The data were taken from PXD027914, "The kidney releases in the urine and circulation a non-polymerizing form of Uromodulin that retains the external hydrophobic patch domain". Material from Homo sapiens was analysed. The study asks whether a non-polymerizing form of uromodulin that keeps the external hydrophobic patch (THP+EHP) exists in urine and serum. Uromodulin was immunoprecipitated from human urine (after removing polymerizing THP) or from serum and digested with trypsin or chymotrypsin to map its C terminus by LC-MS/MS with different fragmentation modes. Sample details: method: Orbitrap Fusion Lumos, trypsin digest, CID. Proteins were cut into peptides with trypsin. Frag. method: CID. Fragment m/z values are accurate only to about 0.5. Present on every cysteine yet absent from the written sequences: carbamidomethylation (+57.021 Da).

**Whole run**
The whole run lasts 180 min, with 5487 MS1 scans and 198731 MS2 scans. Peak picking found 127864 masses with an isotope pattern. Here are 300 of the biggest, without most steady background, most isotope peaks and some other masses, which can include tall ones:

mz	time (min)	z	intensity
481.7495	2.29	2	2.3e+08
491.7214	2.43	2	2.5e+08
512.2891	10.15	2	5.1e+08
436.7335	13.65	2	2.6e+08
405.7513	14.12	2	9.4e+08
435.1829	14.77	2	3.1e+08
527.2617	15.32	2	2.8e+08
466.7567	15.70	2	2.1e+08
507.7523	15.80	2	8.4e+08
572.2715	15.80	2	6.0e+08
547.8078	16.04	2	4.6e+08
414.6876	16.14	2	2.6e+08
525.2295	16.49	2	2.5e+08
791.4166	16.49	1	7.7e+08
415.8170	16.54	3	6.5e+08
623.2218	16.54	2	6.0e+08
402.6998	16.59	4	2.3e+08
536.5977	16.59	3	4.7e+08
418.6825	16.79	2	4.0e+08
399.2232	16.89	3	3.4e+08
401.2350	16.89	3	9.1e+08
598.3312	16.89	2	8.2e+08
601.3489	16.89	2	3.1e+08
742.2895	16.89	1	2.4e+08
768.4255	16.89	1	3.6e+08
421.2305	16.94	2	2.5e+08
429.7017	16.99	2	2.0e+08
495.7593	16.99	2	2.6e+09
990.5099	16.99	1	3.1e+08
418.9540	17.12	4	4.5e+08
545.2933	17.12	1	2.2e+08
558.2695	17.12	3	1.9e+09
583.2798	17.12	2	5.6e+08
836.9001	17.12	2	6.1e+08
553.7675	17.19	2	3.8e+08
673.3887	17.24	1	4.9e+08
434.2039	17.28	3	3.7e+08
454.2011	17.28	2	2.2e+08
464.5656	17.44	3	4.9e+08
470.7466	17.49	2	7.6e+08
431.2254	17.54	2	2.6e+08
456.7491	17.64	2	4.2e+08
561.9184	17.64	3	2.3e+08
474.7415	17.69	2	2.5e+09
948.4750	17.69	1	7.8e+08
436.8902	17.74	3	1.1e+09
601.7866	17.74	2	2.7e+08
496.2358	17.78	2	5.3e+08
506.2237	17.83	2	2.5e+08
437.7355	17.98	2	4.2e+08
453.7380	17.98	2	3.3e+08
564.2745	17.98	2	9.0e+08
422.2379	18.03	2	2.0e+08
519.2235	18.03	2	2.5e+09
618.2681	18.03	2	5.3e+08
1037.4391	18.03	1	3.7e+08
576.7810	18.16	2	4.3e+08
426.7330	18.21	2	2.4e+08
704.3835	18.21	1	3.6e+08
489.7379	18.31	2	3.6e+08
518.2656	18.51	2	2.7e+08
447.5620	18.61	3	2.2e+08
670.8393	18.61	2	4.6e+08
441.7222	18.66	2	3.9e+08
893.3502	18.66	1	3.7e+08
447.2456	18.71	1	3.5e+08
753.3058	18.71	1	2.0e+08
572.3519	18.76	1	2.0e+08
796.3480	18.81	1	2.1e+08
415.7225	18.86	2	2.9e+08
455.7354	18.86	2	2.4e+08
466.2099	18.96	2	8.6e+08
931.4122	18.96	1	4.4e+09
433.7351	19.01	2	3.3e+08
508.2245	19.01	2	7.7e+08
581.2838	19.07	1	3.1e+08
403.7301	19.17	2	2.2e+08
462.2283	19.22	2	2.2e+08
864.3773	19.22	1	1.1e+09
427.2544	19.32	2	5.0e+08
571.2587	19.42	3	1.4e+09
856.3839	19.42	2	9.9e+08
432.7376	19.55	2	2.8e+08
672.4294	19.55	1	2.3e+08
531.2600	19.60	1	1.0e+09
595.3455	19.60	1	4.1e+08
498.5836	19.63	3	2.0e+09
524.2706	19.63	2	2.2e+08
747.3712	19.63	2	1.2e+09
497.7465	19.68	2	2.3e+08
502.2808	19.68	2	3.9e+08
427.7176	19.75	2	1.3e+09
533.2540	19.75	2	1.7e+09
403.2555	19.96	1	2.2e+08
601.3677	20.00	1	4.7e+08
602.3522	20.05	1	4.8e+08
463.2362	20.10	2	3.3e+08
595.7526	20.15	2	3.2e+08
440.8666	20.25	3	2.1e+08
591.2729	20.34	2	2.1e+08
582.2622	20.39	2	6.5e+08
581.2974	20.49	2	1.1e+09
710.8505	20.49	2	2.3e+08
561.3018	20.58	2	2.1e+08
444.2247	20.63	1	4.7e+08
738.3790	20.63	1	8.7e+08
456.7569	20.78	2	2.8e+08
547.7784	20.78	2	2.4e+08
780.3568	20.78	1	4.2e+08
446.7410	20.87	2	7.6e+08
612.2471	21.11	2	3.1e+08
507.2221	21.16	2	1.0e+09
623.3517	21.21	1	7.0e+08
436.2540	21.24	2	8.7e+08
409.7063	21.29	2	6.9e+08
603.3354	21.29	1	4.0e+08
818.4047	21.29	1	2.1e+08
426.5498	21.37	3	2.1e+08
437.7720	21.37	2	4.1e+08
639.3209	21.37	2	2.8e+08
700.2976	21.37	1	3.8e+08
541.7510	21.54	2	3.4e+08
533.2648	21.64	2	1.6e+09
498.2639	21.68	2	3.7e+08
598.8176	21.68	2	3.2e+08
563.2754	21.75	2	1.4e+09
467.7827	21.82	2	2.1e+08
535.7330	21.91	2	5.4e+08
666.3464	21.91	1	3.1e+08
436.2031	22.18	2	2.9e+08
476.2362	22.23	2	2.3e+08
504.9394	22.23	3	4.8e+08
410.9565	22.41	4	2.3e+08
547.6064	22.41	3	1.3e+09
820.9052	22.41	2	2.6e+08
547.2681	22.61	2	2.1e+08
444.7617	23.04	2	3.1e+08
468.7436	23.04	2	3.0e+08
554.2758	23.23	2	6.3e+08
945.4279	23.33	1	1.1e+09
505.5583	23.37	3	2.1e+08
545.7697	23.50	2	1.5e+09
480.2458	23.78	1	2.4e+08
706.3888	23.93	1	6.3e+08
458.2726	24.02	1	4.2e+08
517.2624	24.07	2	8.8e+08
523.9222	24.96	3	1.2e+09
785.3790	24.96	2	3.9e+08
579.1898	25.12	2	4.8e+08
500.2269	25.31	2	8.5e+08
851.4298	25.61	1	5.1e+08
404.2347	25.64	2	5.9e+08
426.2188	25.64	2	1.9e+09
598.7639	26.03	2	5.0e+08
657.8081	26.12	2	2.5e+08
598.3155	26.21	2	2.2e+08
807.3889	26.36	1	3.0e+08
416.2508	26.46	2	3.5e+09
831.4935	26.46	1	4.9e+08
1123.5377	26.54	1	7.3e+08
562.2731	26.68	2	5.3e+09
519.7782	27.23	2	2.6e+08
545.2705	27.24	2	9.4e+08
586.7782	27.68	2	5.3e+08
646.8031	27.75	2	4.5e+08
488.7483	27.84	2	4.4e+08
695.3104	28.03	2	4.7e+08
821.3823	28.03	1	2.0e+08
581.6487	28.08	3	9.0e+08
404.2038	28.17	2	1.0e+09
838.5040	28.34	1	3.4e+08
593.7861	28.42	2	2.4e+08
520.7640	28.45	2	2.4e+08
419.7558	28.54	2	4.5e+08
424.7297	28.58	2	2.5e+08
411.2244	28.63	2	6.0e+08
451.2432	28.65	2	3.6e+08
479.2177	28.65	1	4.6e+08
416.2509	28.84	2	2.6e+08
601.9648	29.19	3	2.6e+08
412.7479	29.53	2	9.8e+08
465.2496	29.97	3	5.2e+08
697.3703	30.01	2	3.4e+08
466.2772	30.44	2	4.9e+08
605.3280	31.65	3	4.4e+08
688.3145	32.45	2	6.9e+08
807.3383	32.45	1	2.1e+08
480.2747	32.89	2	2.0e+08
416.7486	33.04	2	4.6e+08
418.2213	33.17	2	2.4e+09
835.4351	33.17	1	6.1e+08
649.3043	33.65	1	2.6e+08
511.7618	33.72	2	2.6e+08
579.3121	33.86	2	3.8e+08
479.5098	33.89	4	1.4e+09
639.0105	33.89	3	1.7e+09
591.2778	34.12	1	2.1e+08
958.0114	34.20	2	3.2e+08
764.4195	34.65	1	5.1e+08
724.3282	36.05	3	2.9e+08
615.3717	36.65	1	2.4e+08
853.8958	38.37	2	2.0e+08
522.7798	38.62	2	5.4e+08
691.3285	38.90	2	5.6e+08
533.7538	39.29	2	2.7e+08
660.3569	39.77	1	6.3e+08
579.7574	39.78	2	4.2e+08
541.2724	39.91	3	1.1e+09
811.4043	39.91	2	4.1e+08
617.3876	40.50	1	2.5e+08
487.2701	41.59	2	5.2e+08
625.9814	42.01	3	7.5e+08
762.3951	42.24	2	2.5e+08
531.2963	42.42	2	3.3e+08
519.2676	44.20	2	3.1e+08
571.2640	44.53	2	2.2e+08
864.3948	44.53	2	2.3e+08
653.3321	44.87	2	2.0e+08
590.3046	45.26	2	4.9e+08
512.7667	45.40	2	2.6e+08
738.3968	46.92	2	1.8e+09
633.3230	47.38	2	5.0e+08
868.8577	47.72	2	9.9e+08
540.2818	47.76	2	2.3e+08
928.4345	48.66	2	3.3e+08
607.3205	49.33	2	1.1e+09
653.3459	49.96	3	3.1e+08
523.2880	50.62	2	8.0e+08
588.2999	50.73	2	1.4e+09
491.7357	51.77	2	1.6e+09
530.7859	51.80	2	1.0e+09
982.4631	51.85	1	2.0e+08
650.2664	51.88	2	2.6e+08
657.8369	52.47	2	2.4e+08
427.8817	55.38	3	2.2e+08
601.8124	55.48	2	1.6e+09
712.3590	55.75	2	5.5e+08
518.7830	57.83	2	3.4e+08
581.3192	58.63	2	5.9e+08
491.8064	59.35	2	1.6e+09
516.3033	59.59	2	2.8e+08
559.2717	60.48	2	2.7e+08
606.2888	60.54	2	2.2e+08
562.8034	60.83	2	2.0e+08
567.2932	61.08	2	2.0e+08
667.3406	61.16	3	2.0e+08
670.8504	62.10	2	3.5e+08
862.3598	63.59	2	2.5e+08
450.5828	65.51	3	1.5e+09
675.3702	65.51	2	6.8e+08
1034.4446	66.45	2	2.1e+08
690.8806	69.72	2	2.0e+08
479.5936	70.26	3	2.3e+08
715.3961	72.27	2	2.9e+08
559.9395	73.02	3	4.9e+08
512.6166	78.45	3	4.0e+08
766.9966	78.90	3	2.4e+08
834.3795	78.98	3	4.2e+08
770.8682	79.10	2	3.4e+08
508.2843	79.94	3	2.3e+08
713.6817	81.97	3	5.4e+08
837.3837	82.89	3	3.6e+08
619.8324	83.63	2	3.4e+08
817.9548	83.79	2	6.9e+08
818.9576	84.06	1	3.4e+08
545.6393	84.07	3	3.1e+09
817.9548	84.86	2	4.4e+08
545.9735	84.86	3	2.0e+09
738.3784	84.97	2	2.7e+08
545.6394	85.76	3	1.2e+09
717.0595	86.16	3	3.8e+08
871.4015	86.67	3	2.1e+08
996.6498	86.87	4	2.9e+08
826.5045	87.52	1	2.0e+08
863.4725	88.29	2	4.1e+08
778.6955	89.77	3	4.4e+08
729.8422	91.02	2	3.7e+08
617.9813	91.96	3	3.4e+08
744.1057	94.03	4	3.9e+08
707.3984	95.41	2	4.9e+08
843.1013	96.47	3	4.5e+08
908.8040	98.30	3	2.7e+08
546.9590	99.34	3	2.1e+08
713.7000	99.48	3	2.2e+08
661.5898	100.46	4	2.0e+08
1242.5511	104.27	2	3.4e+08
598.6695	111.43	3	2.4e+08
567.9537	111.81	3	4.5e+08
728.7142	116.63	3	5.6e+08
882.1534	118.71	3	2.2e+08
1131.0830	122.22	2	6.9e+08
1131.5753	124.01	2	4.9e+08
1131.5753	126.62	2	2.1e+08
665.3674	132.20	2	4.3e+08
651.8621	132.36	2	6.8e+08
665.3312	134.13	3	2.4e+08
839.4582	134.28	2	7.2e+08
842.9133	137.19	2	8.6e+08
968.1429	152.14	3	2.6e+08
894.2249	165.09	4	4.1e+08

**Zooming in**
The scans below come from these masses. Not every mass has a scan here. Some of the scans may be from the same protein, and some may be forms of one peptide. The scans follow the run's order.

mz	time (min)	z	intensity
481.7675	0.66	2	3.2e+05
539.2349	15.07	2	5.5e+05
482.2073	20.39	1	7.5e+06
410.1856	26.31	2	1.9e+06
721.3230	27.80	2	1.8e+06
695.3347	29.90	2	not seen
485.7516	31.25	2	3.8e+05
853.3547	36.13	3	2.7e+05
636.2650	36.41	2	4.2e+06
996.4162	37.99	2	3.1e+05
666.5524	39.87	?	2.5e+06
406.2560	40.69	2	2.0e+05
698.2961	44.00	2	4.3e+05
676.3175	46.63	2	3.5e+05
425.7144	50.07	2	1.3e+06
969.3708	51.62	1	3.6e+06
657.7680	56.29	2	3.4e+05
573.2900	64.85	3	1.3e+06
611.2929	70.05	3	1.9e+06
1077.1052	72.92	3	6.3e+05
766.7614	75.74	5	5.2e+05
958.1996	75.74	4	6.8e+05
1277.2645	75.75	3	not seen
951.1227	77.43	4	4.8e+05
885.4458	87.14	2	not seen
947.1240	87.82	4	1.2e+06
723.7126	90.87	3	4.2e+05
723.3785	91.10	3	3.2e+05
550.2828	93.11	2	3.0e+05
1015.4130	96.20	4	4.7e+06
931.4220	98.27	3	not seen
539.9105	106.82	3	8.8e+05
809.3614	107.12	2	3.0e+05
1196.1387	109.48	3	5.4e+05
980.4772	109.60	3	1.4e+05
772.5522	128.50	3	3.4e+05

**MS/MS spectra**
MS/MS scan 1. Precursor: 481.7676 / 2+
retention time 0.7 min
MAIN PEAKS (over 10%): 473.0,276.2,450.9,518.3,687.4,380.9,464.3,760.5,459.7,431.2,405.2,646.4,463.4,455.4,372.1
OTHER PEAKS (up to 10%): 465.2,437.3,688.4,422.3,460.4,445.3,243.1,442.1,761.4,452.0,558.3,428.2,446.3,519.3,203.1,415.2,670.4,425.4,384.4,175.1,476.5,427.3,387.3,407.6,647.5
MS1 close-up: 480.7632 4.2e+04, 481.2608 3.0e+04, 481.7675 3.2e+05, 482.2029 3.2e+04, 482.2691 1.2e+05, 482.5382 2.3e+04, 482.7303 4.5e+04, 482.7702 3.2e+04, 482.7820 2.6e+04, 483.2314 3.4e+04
Shortlist:
- TTNKLETR (confidence 99%)
Protein: Plakophilin-1 (PKP1, Q13835)
Identified fragments: y2+ +TR (276.2), y3+ +E (405.2), y4+ +L (518.3), y5+ +K (646.4), y6+ +N (760.5), y6++ (380.9), b2+ +TT (203.1), b4+ +NK (445.3), b5+ +L (558.3), b6+ +E (687.4), y7-H2O++ (422.3), b4-H2O+ (427.3), b4-NH3+ (428.2), b6-NH3+ (670.4), p-H2O++ (473.0), y4+ isotope (519.3), y5+ isotope (647.5), b6+ isotope (688.4), y6+ isotope (761.4)

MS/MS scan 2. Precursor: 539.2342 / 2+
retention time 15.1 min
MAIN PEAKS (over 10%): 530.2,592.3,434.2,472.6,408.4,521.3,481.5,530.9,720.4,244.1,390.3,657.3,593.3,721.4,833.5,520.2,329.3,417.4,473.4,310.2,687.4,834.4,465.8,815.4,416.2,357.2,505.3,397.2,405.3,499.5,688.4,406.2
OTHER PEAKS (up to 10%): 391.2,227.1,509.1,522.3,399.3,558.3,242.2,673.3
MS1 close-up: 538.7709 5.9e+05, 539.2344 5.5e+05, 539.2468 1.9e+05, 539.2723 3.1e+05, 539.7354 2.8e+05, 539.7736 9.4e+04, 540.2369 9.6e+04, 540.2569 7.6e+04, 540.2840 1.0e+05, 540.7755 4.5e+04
Shortlist:
- FDSAHDTER (confidence 99%)
Protein: Protein-glutamine gamma-glutamyltransferase 4 (TGM4, P49221)
Identified fragments: y3+ +TER (405.3), y4+ +D (520.2), y5+ +H (657.3), y5++ (329.3), y7+ +SA (815.4), y7++ (408.4), y8++ +D (465.8), b5+ (558.3), b6+ +D (673.3), y7-H2O++ (399.3), p-H2O++ (530.2)

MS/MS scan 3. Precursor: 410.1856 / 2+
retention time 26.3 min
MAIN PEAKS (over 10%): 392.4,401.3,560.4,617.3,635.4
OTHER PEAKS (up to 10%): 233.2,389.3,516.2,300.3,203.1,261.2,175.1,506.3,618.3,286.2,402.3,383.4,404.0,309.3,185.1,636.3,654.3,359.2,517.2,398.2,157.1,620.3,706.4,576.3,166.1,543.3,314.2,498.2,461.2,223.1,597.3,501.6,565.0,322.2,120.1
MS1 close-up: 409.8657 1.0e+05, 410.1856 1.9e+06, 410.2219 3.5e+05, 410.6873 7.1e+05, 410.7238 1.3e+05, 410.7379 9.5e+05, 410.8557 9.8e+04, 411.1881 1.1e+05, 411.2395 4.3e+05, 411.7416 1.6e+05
Shortlist:
- DSTGHVGF (confidence 99%)
Protein: Syntenin-1 (SDCBP, O00560)
Identified fragments: y5+ (516.2), y6+ +T (617.3), y6++ (309.3), b2+ +DS (203.1), b7+ (654.3), b2-H2O+ (185.1), b3-H2O+ (286.2), a2+ (175.1), p-H2O++ (401.3), y5+ isotope (517.2), y6+ isotope (618.3)

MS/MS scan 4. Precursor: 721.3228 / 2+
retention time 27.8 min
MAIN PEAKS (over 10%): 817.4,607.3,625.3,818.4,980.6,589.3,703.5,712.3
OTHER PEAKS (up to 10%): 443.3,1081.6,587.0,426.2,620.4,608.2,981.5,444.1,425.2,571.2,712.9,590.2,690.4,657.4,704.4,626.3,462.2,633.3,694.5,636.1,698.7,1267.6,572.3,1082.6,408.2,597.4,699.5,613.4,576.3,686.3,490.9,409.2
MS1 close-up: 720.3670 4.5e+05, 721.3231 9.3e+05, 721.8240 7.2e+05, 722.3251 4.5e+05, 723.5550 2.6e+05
Shortlist:
- SDGTTYPSGCQLR (confidence 99%)
Protein: Insulin-like growth factor-binding protein 7 (IGFBP7, Q16270)
Identified fragments: y4+ (576.3), y5+ +G (633.3), y7+ +PS (817.4), y8+ +Y (980.6), y9+ +T (1081.6), y11++ +GT (620.4), b5+ (462.2), b6+ +Y (625.3), b12+ (1267.6), b6-H2O+ (607.3), p-H2O++ (712.3), b6-H2O+ isotope (608.2), b6+ isotope (626.3), y7+ isotope (818.4), y8+ isotope (981.5), y9+ isotope (1082.6)

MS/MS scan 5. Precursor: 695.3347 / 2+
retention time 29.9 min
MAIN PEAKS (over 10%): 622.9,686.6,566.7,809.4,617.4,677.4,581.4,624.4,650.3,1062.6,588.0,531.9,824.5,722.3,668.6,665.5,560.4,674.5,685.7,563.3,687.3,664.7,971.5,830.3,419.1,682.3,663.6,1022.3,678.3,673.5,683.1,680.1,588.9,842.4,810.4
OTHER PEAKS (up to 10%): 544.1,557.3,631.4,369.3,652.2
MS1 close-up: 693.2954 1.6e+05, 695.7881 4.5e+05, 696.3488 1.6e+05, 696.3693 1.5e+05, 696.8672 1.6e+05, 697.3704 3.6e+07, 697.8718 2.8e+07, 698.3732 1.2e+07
Shortlist:
- AAAGGPGVSGVCVCK (confidence 99%)
Protein: Insulin-like growth factor-binding protein 7 (IGFBP7, Q16270)
Identified fragments: y5+ (665.5), y6+ +G (722.3), y7+ +S (809.4), y10+ +PGV (1062.6), y10++ (531.9), y11++ +G (560.4), y13++ +AG (624.4), b8+ (581.4), b11+ +SGV (824.5), b8-H2O+ (563.3), p-H2O++ (686.6), y7+ isotope (810.4)

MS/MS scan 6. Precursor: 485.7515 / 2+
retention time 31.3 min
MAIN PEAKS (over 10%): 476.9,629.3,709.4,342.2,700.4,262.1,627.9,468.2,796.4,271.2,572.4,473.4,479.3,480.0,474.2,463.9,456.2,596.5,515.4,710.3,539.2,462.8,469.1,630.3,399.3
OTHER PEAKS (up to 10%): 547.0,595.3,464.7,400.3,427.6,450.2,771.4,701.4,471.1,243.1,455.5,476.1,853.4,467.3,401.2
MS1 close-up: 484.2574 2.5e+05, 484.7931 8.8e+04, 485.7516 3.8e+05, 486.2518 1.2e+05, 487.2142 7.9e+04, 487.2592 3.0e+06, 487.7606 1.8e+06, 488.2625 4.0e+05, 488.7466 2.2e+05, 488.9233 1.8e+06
Shortlist:
- AGAAAGGPGVSGV (confidence 99%)
Protein: Insulin-like growth factor-binding protein 7 (IGFBP7, Q16270)
Identified fragments: y3+ +SGV (262.1), y6+ +PGV (515.4), y7+ +G (572.4), y8+ +G (629.3), y9+ +A (700.4), y10+ +A (771.4), b4+ (271.2), b5+ +A (342.2), b6+ +G (399.3), b7+ +G (456.2), b10+ +PGV (709.4), b11+ +S (796.4), b12+ +G (853.4), a4+ (243.1), p-H2O++ (476.9), y8+ isotope (630.3), y9+ isotope (701.4), b10+ isotope (710.3)

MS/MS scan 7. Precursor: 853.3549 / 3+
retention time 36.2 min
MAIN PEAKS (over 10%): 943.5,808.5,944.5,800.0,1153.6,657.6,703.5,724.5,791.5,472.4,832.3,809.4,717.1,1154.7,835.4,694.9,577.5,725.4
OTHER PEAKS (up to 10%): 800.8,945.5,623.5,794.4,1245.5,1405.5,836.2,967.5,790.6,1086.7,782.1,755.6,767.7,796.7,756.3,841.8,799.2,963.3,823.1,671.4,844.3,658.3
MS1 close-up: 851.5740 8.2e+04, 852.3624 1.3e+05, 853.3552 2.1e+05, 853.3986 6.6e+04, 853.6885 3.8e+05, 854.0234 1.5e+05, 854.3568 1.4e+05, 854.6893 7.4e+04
Shortlist:
- SDKM[+15.9949]M[+15.9949]NNNYDCPLPEEETNPK (confidence 90%)
Protein: Plakophilin-1 (PKP1, Q13835)
Identified fragments: y8+ (943.5), y8++ (472.4), y10+ +PL (1153.6), y10++ (577.5), y11++ +C (657.6), y13++ +YD (796.7), b10+ (1245.5), b10++ (623.5), b11+ +C (1405.5), b11++ (703.5), b13++ +PL (808.5), y14-H2O++ (844.3), y8+ isotope (944.5), y10+ isotope (1154.7)

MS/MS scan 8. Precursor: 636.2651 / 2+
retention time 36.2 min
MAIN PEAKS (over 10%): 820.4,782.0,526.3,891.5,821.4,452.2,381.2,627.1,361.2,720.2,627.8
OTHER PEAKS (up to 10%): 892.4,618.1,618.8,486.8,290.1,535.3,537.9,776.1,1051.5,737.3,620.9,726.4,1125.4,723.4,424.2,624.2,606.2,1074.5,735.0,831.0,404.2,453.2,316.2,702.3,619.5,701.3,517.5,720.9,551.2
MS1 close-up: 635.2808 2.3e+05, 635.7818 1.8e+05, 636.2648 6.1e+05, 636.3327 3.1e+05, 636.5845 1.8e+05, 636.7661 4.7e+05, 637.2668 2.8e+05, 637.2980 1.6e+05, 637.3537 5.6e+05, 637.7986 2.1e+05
Shortlist:
- GYCAPGMECVK (confidence 99%)
Protein: Insulin-like growth factor-binding protein 7 (IGFBP7, Q16270)
Identified fragments: y4+ (535.3), y6+ +GM (723.4), y7+ +P (820.4), y8+ +A (891.5), y9+ +C (1051.5), y9++ (526.3), b3+ +GYC (381.2), b4+ +A (452.2), b6+ +PG (606.2), b7+ +M (737.3), b10+ +ECV (1125.4), a4+ (424.2), p-H2O++ (627.1), b4+ isotope (453.2), y7+ isotope (821.4), y8+ isotope (892.4)

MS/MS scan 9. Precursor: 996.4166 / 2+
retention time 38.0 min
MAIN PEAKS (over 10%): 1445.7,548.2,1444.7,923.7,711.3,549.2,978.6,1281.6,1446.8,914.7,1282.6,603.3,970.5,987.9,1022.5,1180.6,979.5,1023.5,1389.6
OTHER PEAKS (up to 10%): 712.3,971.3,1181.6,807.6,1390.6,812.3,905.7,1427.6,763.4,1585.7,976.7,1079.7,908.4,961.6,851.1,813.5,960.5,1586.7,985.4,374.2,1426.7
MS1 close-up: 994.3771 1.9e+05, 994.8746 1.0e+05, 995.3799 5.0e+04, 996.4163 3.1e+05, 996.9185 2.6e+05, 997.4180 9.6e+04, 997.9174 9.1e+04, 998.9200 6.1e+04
Shortlist:
- SRYPVCGSDGTTYPSGCQ (confidence 99%)
Protein: Insulin-like growth factor-binding protein 7 (IGFBP7, Q16270)
Identified fragments: y5+ (548.2), y6+ +Y (711.3), y7+ +T (812.3), y9+ +GT (970.5), y13+ (1389.6), y15+ +PV (1585.7), b5+ (603.3), b6+ +C (763.4), b9+ +GSD (1022.5), b10+ +G (1079.7), b11+ +T (1180.6), b12+ +T (1281.6), b13+ +Y (1444.7), b17++ (923.7), b13-H2O+ (1426.7), b13-NH3+ (1427.6), y5+ isotope (549.2), y6+ isotope (712.3), y7+ isotope (813.5), y9+ isotope (971.3), b11+ isotope (1181.6), b12+ isotope (1282.6), y13+ isotope (1390.6), b13+ isotope (1445.7), y15+ isotope (1586.7)

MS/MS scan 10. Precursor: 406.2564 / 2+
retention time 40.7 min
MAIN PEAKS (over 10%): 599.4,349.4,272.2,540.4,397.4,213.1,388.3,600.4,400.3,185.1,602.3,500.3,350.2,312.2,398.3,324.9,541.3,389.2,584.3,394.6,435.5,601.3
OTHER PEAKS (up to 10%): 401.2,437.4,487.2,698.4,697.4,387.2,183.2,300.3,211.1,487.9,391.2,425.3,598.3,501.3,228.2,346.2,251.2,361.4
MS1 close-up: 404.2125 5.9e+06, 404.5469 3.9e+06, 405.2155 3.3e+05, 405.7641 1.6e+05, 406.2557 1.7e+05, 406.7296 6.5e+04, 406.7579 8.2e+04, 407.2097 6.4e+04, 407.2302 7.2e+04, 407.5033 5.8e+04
Shortlist:
- LVVLDPR (confidence 99%)
Protein: Protein-glutamine gamma-glutamyltransferase 4 (TGM4, P49221) (or a close relative)
Identified fragments: y2+ +PR (272.2), y3+ +D (387.2), y4+ +L (500.3), y5+ +V (599.4), y5++ (300.3), y6+ +V (698.4), b2+ +LV (213.1), b3+ +V (312.2), b4+ +L (425.3), b5+ +D (540.4), a2+ (185.1), p-H2O++ (397.4), y4+ isotope (501.3), b5+ isotope (541.3), y5+ isotope (600.4)

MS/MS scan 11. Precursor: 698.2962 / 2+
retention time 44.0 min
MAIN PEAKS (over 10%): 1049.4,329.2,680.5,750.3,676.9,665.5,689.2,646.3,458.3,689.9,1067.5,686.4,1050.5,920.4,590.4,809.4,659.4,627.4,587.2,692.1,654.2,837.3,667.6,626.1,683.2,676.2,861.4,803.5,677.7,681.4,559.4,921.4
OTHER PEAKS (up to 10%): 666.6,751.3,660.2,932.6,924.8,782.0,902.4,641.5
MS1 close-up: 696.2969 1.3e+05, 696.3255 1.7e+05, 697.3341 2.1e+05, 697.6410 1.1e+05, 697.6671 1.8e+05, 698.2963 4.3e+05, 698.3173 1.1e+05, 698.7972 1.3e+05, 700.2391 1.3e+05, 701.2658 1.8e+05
Shortlist:
- [-17.0265]-QTMDQYSTEPGR (confidence 90%)
Protein: Amino acid transporter heavy chain SLC3A1 (SLC3A1, Q07837)
Identified fragments: y3+ +PGR (329.2), y4+ +E (458.3), y5+ +T (559.4), y6+ +S (646.3), y7+ +Y (809.4), b5+ (587.2), b6+ +Y (750.3), b7+ +S (837.3), b9+ +TE (1067.5), b8-H2O+ (920.4), b9-H2O+ (1049.4), p-H2O++ (689.2), b6+ isotope (751.3), b9-H2O+ isotope (1050.5)

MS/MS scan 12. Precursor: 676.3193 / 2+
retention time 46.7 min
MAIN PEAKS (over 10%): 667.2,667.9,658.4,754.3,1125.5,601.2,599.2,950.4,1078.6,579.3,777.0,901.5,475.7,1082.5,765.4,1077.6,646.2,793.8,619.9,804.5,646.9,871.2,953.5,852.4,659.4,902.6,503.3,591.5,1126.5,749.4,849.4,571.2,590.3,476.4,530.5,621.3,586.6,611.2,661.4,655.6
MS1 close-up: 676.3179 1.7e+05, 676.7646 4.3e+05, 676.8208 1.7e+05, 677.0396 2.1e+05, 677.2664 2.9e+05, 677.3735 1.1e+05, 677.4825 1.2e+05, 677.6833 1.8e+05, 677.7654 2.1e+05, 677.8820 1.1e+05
Shortlist:
- LIGDTSWGSGCAK (confidence 99%)
Protein: Transmembrane protease serine 2 (TMPRSS2, O15393)
Identified fragments: y6+ (579.3), y7+ +W (765.4), y8+ +S (852.4), y9+ +T (953.5), y11+ +GD (1125.5), y12++ +I (619.9), p-H2O++ (667.2), y11+ isotope (1126.5)

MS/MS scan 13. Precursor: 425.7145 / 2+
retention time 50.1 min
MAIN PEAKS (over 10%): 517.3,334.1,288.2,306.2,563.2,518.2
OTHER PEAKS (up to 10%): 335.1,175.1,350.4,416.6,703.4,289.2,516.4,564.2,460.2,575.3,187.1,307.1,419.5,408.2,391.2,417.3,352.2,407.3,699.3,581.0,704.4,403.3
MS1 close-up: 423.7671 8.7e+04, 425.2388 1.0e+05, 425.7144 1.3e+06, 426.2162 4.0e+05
Shortlist:
- FWGGDLR (confidence 99%)
Protein: Dipeptidyl peptidase 2 (DPP7, Q9UHL4)
Identified fragments: y1+ +R (175.1), y2+ +L (288.2), y3+ +D (403.3), y4+ +G (460.2), y5+ +G (517.3), y6+ +W (703.4), b2+ +FW (334.1), b3+ +G (391.2), b5+ +GD (563.2), a2+ (306.2), y5+ isotope (518.2), b5+ isotope (564.2), y6+ isotope (704.4)

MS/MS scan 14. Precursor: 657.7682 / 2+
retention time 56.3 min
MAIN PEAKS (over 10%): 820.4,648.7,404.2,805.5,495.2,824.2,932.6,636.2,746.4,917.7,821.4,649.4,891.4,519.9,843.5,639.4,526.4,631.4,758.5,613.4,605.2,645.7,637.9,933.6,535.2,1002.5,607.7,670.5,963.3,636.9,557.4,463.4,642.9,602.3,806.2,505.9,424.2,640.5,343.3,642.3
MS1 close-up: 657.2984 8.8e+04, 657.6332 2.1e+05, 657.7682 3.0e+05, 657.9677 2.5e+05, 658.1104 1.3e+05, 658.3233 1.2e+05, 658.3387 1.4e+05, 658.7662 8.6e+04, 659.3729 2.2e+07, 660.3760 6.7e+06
Compared with scan 8, this peptide measures about 43.01 Da heavier. Shared peaks include scan 8's y4+, y7+, y8+ and y9++. Moved by the same mass: scan 8's b3+ to 424.2, b4+ to 495.2.
Shortlist:
- [+43.0058]-GYCAPGMECVK (confidence 90%)
Protein: Insulin-like growth factor-binding protein 7 (IGFBP7, Q16270)
Identified fragments: y4+ (535.2), y7+ +PGM (820.4), y8+ +A (891.4), y9++ +C (526.4), y10++ +Y (607.7), b3+ +[+43.0058]-GYC (424.2), b4+ +A (495.2), p-H2O++ (648.7), y7+ isotope (821.4)

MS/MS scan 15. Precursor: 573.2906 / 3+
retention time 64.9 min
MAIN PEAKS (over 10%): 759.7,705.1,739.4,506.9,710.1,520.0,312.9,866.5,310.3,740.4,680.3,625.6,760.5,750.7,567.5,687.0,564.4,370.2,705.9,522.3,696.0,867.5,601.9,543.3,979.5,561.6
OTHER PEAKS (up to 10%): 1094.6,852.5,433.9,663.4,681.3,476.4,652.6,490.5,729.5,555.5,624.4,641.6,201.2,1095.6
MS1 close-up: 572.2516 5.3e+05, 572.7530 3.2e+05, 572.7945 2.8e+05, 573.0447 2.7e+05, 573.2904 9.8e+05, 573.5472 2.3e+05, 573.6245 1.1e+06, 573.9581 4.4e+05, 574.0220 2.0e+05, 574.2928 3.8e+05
Shortlist:
- GDSHLNVQ[+0.9840]VSNFKSGK (confidence 20%)
- GDSHLN[+0.9840]VQVSNFKSGK (confidence 5%)
Protein: Protein LYRIC (MTDH, Q86UE4), if the peptide is right
Identified fragments under the best match: y6+ (680.3), y8+ +VS (866.5), y8++ (433.9), y10+ +VQ[+0.9840] (1094.6), b6+ (624.4), b6++ (312.9), b8+ +VQ[+0.9840] (852.5), b9++ +V (476.4), b10++ +S (520.0), y4-H2O++ (201.2), y6-NH3+ (663.4), y12-H2O++ (652.6), p-H2O+++ (567.5), y6+ isotope (681.3), y8+ isotope (867.5), y10+ isotope (1095.6)

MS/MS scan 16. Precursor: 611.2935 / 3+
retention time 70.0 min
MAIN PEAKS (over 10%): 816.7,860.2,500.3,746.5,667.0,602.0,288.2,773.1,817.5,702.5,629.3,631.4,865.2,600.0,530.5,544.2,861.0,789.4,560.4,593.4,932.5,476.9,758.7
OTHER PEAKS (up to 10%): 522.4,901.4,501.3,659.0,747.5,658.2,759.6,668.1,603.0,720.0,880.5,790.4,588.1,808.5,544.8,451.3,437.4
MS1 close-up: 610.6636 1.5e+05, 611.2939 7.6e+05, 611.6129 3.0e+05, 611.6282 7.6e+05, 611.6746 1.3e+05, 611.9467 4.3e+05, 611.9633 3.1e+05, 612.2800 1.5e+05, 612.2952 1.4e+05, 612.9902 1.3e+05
Shortlist:
- LSN[+0.9840]ISHLNYCEPDLR (confidence 65%)
- LSNISHLN[+0.9840]YCEPDLR (confidence 30%)
Protein: N-acetyllactosaminide beta-1,3-N-acetylglucosaminyltransferase 2 (B3GNT2, Q9NY97)
Identified fragments under the best match: y2+ +LR (288.2), y4+ +PD (500.3), y5+ +E (629.3), y6+ +C (789.4), y7++ +Y (476.9), y10++ +HLN (659.0), y11++ +S (702.5), y12++ +I (758.7), y13++ +N[+0.9840] (816.7), y13+++ (544.8), y14++ +S (860.2), b8+ (880.5), b9++ +Y (522.4), b11++ +CE (667.0), b13++ +PD (773.1), b10-H2O++ (593.4), y4+ isotope (501.3), y6+ isotope (790.4)

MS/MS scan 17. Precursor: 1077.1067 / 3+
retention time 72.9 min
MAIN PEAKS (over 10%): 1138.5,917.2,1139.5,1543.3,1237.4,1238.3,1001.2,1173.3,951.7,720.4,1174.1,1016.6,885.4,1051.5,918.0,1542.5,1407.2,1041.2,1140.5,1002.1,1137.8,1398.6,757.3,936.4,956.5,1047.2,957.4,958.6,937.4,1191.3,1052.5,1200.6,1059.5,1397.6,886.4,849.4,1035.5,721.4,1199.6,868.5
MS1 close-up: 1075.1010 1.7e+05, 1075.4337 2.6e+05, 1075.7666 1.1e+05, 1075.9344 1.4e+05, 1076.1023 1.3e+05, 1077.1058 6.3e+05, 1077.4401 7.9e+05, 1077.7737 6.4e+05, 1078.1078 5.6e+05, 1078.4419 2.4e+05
Shortlist:
- TGVCPELQADQN[+0.9840]CTQECVSDSECADNLK (confidence 45%)
- TGVCPELQADQ[+0.9840]NCTQECVSDSECADNLK (confidence 15%)
- TGVCPELQADQNCTQ[+0.9840]ECVSDSECADNLK (confidence 10%)
- TGVCPELQ[+0.9840]ADQNCTQECVSDSECADNLK (confidence 10%)
Protein: WAP four-disulfide core domain protein 2 (WFDC2, Q14508), if the peptide is right
Identified fragments under the best match: y6+ (720.4), y7+ +E (849.4), y8+ +S (936.4), y9+ +D (1051.5), y10+ +S (1138.5), y12+ +CV (1397.6), y19++ (1137.8), y20++ +A (1173.3), b7+ (757.3), b8+ +Q (885.4), b9+ +A (956.5), b11+ +DQ (1199.6), b16++ (917.2), b21++ (1191.3), b8-NH3+ (868.5), y21++ or y11+ (1237.4), y6+ isotope (721.4), b8+ isotope (886.4), y9+ isotope (1052.5), y10+ isotope (1139.5)

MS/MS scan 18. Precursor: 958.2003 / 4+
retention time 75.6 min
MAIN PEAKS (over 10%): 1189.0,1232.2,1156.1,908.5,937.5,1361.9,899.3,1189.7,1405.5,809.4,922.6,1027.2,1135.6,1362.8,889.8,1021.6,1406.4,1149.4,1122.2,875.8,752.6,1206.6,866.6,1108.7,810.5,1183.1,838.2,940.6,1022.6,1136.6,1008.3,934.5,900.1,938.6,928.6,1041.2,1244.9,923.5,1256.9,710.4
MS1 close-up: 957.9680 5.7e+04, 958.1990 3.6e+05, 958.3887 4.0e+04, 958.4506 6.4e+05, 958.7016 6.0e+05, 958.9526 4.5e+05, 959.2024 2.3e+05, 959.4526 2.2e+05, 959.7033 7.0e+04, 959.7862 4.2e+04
Shortlist:
- HEVTGWVLVSPLSKEDAGEYECHASNSQGQASASAK (confidence 90%)
Protein: Insulin-like growth factor-binding protein 7 (IGFBP7, Q16270)
Identified fragments: y10+ (934.5), y12+ +SN (1135.6), y13+ +A (1206.6), y20++ (1027.2), y24++ (1256.9), y24+++ (838.2), y26++ +PL (1361.9), y26+++ (908.5), y27++ +S (1405.5), y27+++ (937.5), y30+++ +VLV (1041.2), y32+++ +GW (1122.2), y34+++ +VT (1189.0), b6+ (710.4), b7+ +V (809.4), b8+ +L (922.6), b9+ +V (1021.6), b10+ +S (1108.7), b24+++ (899.3), y25+++ or b23+++ (875.8), b7+ isotope (810.5), b8+ isotope (923.5), b9+ isotope (1022.6), y12+ isotope (1136.6)

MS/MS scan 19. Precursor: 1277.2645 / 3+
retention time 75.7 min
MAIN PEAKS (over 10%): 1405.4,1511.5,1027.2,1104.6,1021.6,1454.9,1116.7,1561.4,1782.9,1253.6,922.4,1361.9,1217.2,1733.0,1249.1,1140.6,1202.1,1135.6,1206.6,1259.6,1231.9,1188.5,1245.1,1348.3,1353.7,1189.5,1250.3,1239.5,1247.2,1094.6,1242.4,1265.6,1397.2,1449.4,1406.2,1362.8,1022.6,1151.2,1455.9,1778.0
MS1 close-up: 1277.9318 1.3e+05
The same neutral mass as scan 18, in a different charge state and at about the same time. The peaks in common include that scan's b8+, b9+, y12+, y13+, y20++, y26++ and y27++.
Shortlist:
- HEVTGWVLVSPLSKEDAGEYECHASNSQGQASASAK (confidence 90%)
Protein: Insulin-like growth factor-binding protein 7 (IGFBP7, Q16270)
Identified fragments: y12+ (1135.6), y13+ +A (1206.6), y20++ (1027.2), y26++ (1361.9), y27++ +S (1405.4), y28++ +V (1454.9), y29++ +L (1511.5), y33++ (1733.0), y35+++ +EV (1231.9), b8+ (922.4), b9+ +V (1021.6), b16+ (1778.0), b24++ (1348.3), b9+ isotope (1022.6)

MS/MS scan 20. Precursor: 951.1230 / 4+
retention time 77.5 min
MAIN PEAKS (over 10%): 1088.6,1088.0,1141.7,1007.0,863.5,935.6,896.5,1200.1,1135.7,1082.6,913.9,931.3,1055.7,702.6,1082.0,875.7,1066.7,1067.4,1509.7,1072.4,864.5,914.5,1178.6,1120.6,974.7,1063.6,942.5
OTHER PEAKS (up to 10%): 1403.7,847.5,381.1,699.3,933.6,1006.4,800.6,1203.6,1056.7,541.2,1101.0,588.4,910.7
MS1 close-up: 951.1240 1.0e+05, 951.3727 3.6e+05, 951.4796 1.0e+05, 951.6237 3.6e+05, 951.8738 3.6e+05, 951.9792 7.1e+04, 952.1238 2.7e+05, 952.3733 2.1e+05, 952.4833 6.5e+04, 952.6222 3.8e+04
Shortlist:
- YGCCPM[+15.9949]PN[+0.9840]ATCCSDHLHCCPQDTVCDLIQSK (confidence 35%)
- YGCCPM[+15.9949]PNATCCSDHLHCCPQ[+0.9840]DTVCDLIQSK (confidence 25%)
Protein: Progranulin (GRN, P28799), if the peptide is right
Identified fragments under the best match: y5+ (588.4), y7+ +CD (863.5), y9+ +TV (1063.6), y10+ +D (1178.6), y12+ +PQ (1403.7), y12++ (702.6), y15++ +HCC (931.3), y23+++ (935.6), y27+++ (1088.0), b3+ +YGC (381.1), b4+ +C (541.2), b19++ (1200.1), b19+++ (800.6), b21+++ +PQ (875.7), b22+++ +D (913.9), b26+++ (1072.4), y26+++ or y17++ (1055.7), y7+ isotope (864.5)

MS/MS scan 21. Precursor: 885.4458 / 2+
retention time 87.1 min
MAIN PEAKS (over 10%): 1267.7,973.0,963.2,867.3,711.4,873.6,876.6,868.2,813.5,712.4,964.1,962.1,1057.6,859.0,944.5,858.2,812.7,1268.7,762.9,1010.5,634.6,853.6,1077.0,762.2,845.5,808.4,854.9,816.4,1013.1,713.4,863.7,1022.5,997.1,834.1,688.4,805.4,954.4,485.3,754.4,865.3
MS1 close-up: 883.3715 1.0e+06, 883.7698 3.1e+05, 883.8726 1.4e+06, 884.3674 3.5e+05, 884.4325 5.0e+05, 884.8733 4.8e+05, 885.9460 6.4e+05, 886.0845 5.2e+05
Shortlist:
- WTGSAPILQQYYNTK (confidence 90%)
Protein: Protein-glutamine gamma-glutamyltransferase 4 (TGM4, P49221)
Identified fragments: y5+ (688.4), y6+ +Q (816.4), y7+ +Q (944.5), y8+ +L (1057.6), y10+ +PI (1267.7), y10++ (634.6), b9+ (954.4), b5-H2O+ (485.3), b8-H2O+ (808.4), p-H2O++ (876.6), y10+ isotope (1268.7)

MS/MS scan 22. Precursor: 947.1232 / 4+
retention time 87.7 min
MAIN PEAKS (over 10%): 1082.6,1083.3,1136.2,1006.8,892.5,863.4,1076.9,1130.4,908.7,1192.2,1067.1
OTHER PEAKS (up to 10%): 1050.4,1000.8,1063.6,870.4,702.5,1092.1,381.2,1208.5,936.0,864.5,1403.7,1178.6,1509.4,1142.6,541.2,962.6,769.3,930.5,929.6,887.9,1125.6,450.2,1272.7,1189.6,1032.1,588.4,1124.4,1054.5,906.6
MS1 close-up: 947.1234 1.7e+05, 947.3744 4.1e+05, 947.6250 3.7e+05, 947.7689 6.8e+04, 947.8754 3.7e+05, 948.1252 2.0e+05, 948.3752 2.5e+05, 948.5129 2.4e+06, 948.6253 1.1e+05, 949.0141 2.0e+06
Shortlist:
- YGCCPMPN[+0.9840]ATCCSDHLHCCPQDTVCDLIQSK (confidence 80%)
- YGCCPMPNATCCSDHLHCCPQ[+0.9840]DTVCDLIQSK (confidence 5%)
Protein: Progranulin (GRN, P28799)
Identified fragments under the best match: y5+ (588.4), y7+ +CD (863.4), y8+ +V (962.6), y9+ +T (1063.6), y10+ +D (1178.6), y12+ +PQ (1403.7), y12++ (702.5), y25++ (1509.4), y25+++ (1006.8), y26+++ +M (1050.4), y27+++ +P (1082.6), b3+ +YGC (381.2), b4+ +C (541.2), b6+ +PM (769.3), b17++ (1032.1), b19++ +CC (1192.2), b22+++ +PQD (908.7), b26+++ (1067.1), y25-H2O+++ or y25-NH3+++ (1000.8), y28+++ or b28-H2O+++ (1136.2), y7+ isotope (864.5)

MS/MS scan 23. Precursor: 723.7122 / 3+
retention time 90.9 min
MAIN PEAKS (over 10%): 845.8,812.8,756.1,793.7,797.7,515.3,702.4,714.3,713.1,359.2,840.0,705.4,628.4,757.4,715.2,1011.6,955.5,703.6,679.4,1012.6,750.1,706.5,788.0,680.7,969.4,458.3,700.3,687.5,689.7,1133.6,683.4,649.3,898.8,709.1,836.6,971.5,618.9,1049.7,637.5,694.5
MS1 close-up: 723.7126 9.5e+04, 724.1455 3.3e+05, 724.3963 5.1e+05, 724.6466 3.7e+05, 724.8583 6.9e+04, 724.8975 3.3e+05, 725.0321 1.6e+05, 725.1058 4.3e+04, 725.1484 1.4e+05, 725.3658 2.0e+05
Shortlist:
- KPQEM[+15.9949]IDIWSQLQSAHLK via the M+1 peak (confidence 45%)
Protein: N-acetyllactosaminide beta-1,3-N-acetylglucosaminyltransferase 2 (B3GNT2, Q9NY97), if the peptide is right
Identified fragments: y6+ (683.4), y12++ (713.1), b8+ (971.5), y9+ or b17++ (1011.6)

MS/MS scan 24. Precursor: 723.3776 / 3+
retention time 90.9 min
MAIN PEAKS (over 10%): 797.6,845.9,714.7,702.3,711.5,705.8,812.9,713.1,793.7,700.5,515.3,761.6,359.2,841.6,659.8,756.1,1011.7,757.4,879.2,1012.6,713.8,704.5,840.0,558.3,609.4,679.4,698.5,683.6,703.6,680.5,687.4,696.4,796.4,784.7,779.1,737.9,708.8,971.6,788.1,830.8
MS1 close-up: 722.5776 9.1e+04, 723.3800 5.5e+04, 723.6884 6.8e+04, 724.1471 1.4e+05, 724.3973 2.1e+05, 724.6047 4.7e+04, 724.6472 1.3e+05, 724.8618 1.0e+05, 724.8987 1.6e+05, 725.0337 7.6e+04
Shortlist:
- KPQEM[+15.9949]IDIWSQLQSAHLK (confidence 90%)
Protein: N-acetyllactosaminide beta-1,3-N-acetylglucosaminyltransferase 2 (B3GNT2, Q9NY97)
Identified fragments: y6+ (683.6), y7+ +L (796.4), y12++ (713.1)

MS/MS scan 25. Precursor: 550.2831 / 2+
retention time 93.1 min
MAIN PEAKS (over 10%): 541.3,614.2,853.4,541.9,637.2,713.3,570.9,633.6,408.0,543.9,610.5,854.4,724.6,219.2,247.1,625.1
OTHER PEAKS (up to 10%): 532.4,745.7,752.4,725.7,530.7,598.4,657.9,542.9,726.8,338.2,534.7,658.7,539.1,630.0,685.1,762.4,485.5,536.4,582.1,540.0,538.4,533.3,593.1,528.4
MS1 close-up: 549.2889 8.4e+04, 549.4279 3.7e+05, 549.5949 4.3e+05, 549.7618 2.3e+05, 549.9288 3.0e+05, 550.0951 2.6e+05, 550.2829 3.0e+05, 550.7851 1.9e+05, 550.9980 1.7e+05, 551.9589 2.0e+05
Shortlist:
- VFTDWIYR (confidence 95%)
Protein: Transmembrane protease serine 2 (TMPRSS2, O15393)
Identified fragments: y2+ +YR (338.2), y4+ +WI (637.2), y5+ +D (752.4), y6+ +T (853.4), b2+ +VF (247.1), b6+ (762.4), a2+ (219.2), p-H2O++ (541.3), y6+ isotope (854.4)

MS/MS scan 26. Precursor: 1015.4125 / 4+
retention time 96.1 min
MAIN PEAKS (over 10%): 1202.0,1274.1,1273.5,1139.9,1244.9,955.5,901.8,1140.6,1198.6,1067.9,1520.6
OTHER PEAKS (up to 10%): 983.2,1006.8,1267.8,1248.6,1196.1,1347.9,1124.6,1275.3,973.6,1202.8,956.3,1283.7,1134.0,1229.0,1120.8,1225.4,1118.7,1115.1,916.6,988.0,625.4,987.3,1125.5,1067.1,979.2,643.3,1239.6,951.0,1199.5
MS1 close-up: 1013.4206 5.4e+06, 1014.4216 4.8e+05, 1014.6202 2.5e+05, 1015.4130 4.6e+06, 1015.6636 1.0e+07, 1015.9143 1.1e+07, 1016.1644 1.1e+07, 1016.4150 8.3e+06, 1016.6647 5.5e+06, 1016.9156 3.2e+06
Shortlist:
- LQSGAWGCCPFTQAVCCEDHIHCCPAGFTCDTQK (confidence 90%)
Protein: Progranulin (GRN, P28799)
Identified fragments: y10+ (1124.6), y15++ (916.6), y18++ +CED (1118.7), y19++ +C (1198.6), y21++ +AV (1283.7), y25++ (1520.6), y28+++ +GCC (1139.9), y30+++ +AW (1225.4), y32+++ +SG (1273.5), b6+ (643.3), b6-H2O+ (625.4), y10+ isotope (1125.5)

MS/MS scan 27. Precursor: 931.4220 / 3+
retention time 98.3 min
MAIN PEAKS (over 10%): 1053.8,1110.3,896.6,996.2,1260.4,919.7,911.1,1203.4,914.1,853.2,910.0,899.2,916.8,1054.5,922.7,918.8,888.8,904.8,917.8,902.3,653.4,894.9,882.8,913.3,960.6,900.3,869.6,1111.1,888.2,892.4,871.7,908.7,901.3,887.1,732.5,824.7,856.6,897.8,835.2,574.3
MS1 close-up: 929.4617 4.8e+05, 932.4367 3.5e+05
Shortlist:
- CLNWLDAQSGLASAPVSGAGN[+0.9840]HSYCR (confidence 75%)
Protein: Phosphoinositide-3-kinase-interacting protein 1 (PIK3IP1, Q96FE7), if the peptide is right
Identified fragments: y12++ (653.4), y14++ +SA (732.5), y16++ +LA (824.7), y17++ +G (853.2), y18++ +S (896.6), y19++ +Q (960.6), y20++ +A (996.2), y21++ +D (1053.8), y22++ +L (1110.3), y23++ +W (1203.4), y24++ +N (1260.4), b4+ (574.3)

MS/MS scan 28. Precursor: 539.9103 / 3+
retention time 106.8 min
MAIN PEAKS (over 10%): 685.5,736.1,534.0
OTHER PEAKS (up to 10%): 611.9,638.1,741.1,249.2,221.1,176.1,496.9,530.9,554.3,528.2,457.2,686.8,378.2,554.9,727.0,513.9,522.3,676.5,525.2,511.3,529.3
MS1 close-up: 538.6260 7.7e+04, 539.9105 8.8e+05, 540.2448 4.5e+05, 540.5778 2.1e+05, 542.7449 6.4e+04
Shortlist:
- FTFDDYTMHWVR (confidence 90%)
Protein: Immunoglobulin heavy variable 3-43 (IGHV3-43, A0A0B4J1X8)
Identified fragments: y7++ (496.9), y8++ +D (554.3), y9++ +D (611.9), y10++ +F (685.5), y10+++ (457.2), y11++ +T (736.1), b2+ +FT (249.2), a2+ (221.1), p-H2O+++ (534.0)

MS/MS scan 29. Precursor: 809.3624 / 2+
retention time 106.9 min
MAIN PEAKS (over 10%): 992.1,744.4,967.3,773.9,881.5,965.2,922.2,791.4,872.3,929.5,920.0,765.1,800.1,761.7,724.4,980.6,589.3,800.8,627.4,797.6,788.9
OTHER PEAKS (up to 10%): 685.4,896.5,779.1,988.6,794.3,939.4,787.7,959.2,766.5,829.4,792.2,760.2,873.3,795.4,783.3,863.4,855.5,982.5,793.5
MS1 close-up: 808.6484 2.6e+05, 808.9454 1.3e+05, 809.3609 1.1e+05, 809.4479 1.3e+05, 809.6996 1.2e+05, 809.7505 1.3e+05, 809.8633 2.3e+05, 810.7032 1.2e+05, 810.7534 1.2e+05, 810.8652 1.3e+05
Shortlist: no peptide assigned

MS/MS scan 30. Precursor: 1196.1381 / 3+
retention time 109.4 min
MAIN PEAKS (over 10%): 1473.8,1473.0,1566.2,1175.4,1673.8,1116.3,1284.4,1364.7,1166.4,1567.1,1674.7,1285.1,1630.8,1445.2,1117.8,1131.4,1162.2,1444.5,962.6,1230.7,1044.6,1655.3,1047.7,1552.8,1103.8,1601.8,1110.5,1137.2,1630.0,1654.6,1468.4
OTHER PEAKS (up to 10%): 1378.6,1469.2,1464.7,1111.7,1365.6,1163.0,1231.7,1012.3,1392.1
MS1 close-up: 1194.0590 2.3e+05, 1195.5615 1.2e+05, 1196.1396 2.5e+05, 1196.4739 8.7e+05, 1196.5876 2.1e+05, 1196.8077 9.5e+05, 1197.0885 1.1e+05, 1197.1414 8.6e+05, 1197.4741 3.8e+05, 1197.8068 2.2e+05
Shortlist:
- LQSGAWGCCPFTQAVCCEDHIHCCPAGFTC (confidence 90%)
Protein: Progranulin (GRN, P28799)
Identified fragments: y15++ (962.6), y16++ +V (1012.3), y19++ +TQA (1162.2), y21++ +PF (1284.4), y23++ +CC (1444.5), y24++ +G (1473.0), y27++ +GAW (1630.0), b24++ (1468.4), b28++ (1654.6), b21-H2O++ (1230.7)

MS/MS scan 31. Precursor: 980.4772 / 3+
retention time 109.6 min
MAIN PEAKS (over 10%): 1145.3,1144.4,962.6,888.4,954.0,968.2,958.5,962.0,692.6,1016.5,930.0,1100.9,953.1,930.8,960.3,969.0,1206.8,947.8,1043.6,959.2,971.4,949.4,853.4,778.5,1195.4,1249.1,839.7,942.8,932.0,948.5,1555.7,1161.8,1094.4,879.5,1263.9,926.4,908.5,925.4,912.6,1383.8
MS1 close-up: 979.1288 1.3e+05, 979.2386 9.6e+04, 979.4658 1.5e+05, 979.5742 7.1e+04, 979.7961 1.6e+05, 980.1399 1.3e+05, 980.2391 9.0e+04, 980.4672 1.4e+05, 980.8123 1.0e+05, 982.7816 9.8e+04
Shortlist:
- LYHITDQVHLYPIDDVYTGM[+15.9949]CLQK via the M+1 peak (confidence 90%)
Protein: N-acetyllactosaminide beta-1,3-N-acetylglucosaminyltransferase 2 (B3GNT2, Q9NY97)
Identified fragments: y7+ (853.4), y8+ +Y (1016.5), y13+ (1555.7), y13++ (778.5), y20++ (1206.8), y22+++ +HI (888.4), y23+++ +Y (942.8), b11+ (1383.8), b11++ (692.6), b15++ (912.6), b16++ +V (962.0), b17++ +Y (1043.6), b18++ +T (1094.4)

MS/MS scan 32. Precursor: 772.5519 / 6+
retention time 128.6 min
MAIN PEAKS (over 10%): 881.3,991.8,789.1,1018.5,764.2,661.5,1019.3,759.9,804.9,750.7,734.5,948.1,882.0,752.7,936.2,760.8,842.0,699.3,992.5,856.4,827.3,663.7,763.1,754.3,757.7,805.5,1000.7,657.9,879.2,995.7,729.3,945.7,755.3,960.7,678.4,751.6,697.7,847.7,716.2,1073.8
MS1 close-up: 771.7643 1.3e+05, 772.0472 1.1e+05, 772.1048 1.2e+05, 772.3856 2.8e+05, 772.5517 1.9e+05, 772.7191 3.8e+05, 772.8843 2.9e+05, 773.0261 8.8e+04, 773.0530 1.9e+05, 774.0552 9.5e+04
Shortlist:
- HLRDEIQVN[+0.9840]KTQIPDTVTQYSELYHDFTTTQVGMHDIVR via the M+1 peak (confidence 35%)
- HLRDEIQVNKTQ[+0.9840]IPDTVTQYSELYHDFTTTQVGMHDIVR via the M+1 peak (confidence 10%)
Protein: Amino acid transporter heavy chain SLC3A1 (SLC3A1, Q07837), if the peptide is right
Identified fragments under the best match: y7+ (827.3), y15++ (879.2), y16++ +Y (960.7), y20+++ (804.9), y22+++ +TQ (881.3), y26+++ (1018.5), b6+ (764.2), b13++ (789.1), b16++ +PDT (945.7)

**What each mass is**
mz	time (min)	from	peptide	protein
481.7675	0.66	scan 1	TTNKLETR	PKP1
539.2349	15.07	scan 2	FDSAHDTER	TGM4
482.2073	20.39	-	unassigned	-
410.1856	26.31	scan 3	DSTGHVGF	SDCBP
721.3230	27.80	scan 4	SDGTTYPSGCQLR	IGFBP7
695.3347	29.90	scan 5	AAAGGPGVSGVCVCK	IGFBP7
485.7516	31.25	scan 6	AGAAAGGPGVSGV	IGFBP7
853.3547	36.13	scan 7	SDKM[+15.9949]M[+15.9949]NNNYDCPLPEEETNPK	PKP1
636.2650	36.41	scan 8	GYCAPGMECVK	IGFBP7
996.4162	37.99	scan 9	SRYPVCGSDGTTYPSGCQ	IGFBP7
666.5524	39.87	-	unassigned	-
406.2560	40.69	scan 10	LVVLDPR	TGM4 (or a close relative)
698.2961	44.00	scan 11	[-17.0265]-QTMDQYSTEPGR	SLC3A1
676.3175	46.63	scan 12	LIGDTSWGSGCAK	TMPRSS2
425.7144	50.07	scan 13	FWGGDLR	DPP7
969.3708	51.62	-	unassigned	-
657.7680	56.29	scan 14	[+43.0058]-GYCAPGMECVK	IGFBP7
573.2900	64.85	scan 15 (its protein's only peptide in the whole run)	GDSHLNVQ[+0.9840]VSNFKSGK (only a guess)	MTDH, if the peptide is right (rests on one peptide)
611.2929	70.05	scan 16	LSN[+0.9840]ISHLNYCEPDLR (site uncertain)	B3GNT2
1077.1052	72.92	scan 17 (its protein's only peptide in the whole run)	TGVCPELQADQN[+0.9840]CTQECVSDSECADNLK (only a guess)	WFDC2, if the peptide is right (rests on one peptide)
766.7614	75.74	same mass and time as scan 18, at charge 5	HEVTGWVLVSPLSKEDAGEYECHASNSQGQASASAK	IGFBP7
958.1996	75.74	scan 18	HEVTGWVLVSPLSKEDAGEYECHASNSQGQASASAK	IGFBP7
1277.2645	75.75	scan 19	HEVTGWVLVSPLSKEDAGEYECHASNSQGQASASAK	IGFBP7
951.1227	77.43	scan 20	YGCCPM[+15.9949]PN[+0.9840]ATCCSDHLHCCPQDTVCDLIQSK (only a guess)	GRN, if the peptide is right
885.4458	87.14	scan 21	WTGSAPILQQYYNTK	TGM4
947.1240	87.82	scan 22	YGCCPMPN[+0.9840]ATCCSDHLHCCPQDTVCDLIQSK (site uncertain)	GRN
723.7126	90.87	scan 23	KPQEM[+15.9949]IDIWSQLQSAHLK via the M+1 peak (only a guess)	B3GNT2, if the peptide is right
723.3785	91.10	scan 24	KPQEM[+15.9949]IDIWSQLQSAHLK	B3GNT2
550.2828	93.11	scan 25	VFTDWIYR	TMPRSS2
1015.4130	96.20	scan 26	LQSGAWGCCPFTQAVCCEDHIHCCPAGFTCDTQK	GRN
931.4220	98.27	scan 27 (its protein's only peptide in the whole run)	CLNWLDAQSGLASAPVSGAGN[+0.9840]HSYCR (uncertain)	PIK3IP1, if the peptide is right (rests on one peptide)
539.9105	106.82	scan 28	FTFDDYTMHWVR	IGHV3-43
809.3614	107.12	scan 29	unassigned	-
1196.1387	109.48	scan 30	LQSGAWGCCPFTQAVCCEDHIHCCPAGFTC	GRN
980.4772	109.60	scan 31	LYHITDQVHLYPIDDVYTGM[+15.9949]CLQK via the M+1 peak	B3GNT2
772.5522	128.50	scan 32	HLRDEIQVN[+0.9840]KTQIPDTVTQYSELYHDFTTTQVGMHDIVR via the M+1 peak (only a guess)	SLC3A1, if the peptide is right

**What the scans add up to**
- Scans 1 and 7: 2 peptides of Plakophilin-1 (PKP1, Q13835). These scans cover residues 319-326 and 518-538 of its 747 residues.
- Scans 2, 10 and 21: 3 peptides of Protein-glutamine gamma-glutamyltransferase 4 (TGM4, P49221). These scans cover residues 75-81, 246-260 and 292-300 of its 684 residues. 1 of the peptides could also come from a close relative.
- Scans 4, 5, 6, 8, 9, 14, 18 and 19: 6 peptides of Insulin-like growth factor-binding protein 7 (IGFBP7, Q16270). These scans cover residues 79-89, 98-134 and 227-262 of its 282 residues.
- Scans 12 and 25: 2 peptides of Transmembrane protease serine 2 (TMPRSS2, O15393). These scans cover residues 455-467 and 479-486 of its 492 residues.
- Scans 16, 24 and 31: 3 peptides of N-acetyllactosaminide beta-1,3-N-acetylglucosaminyltransferase 2 (B3GNT2, Q9NY97). These scans cover residues 87-101, 319-342 and 379-396 of its 397 residues. Scan 23 may belong here too.
- Scans 22, 26 and 30: 3 peptides of Progranulin (GRN, P28799). These scans cover residues 229-259 and 299-332 of its 593 residues. Scan 20 may belong here too.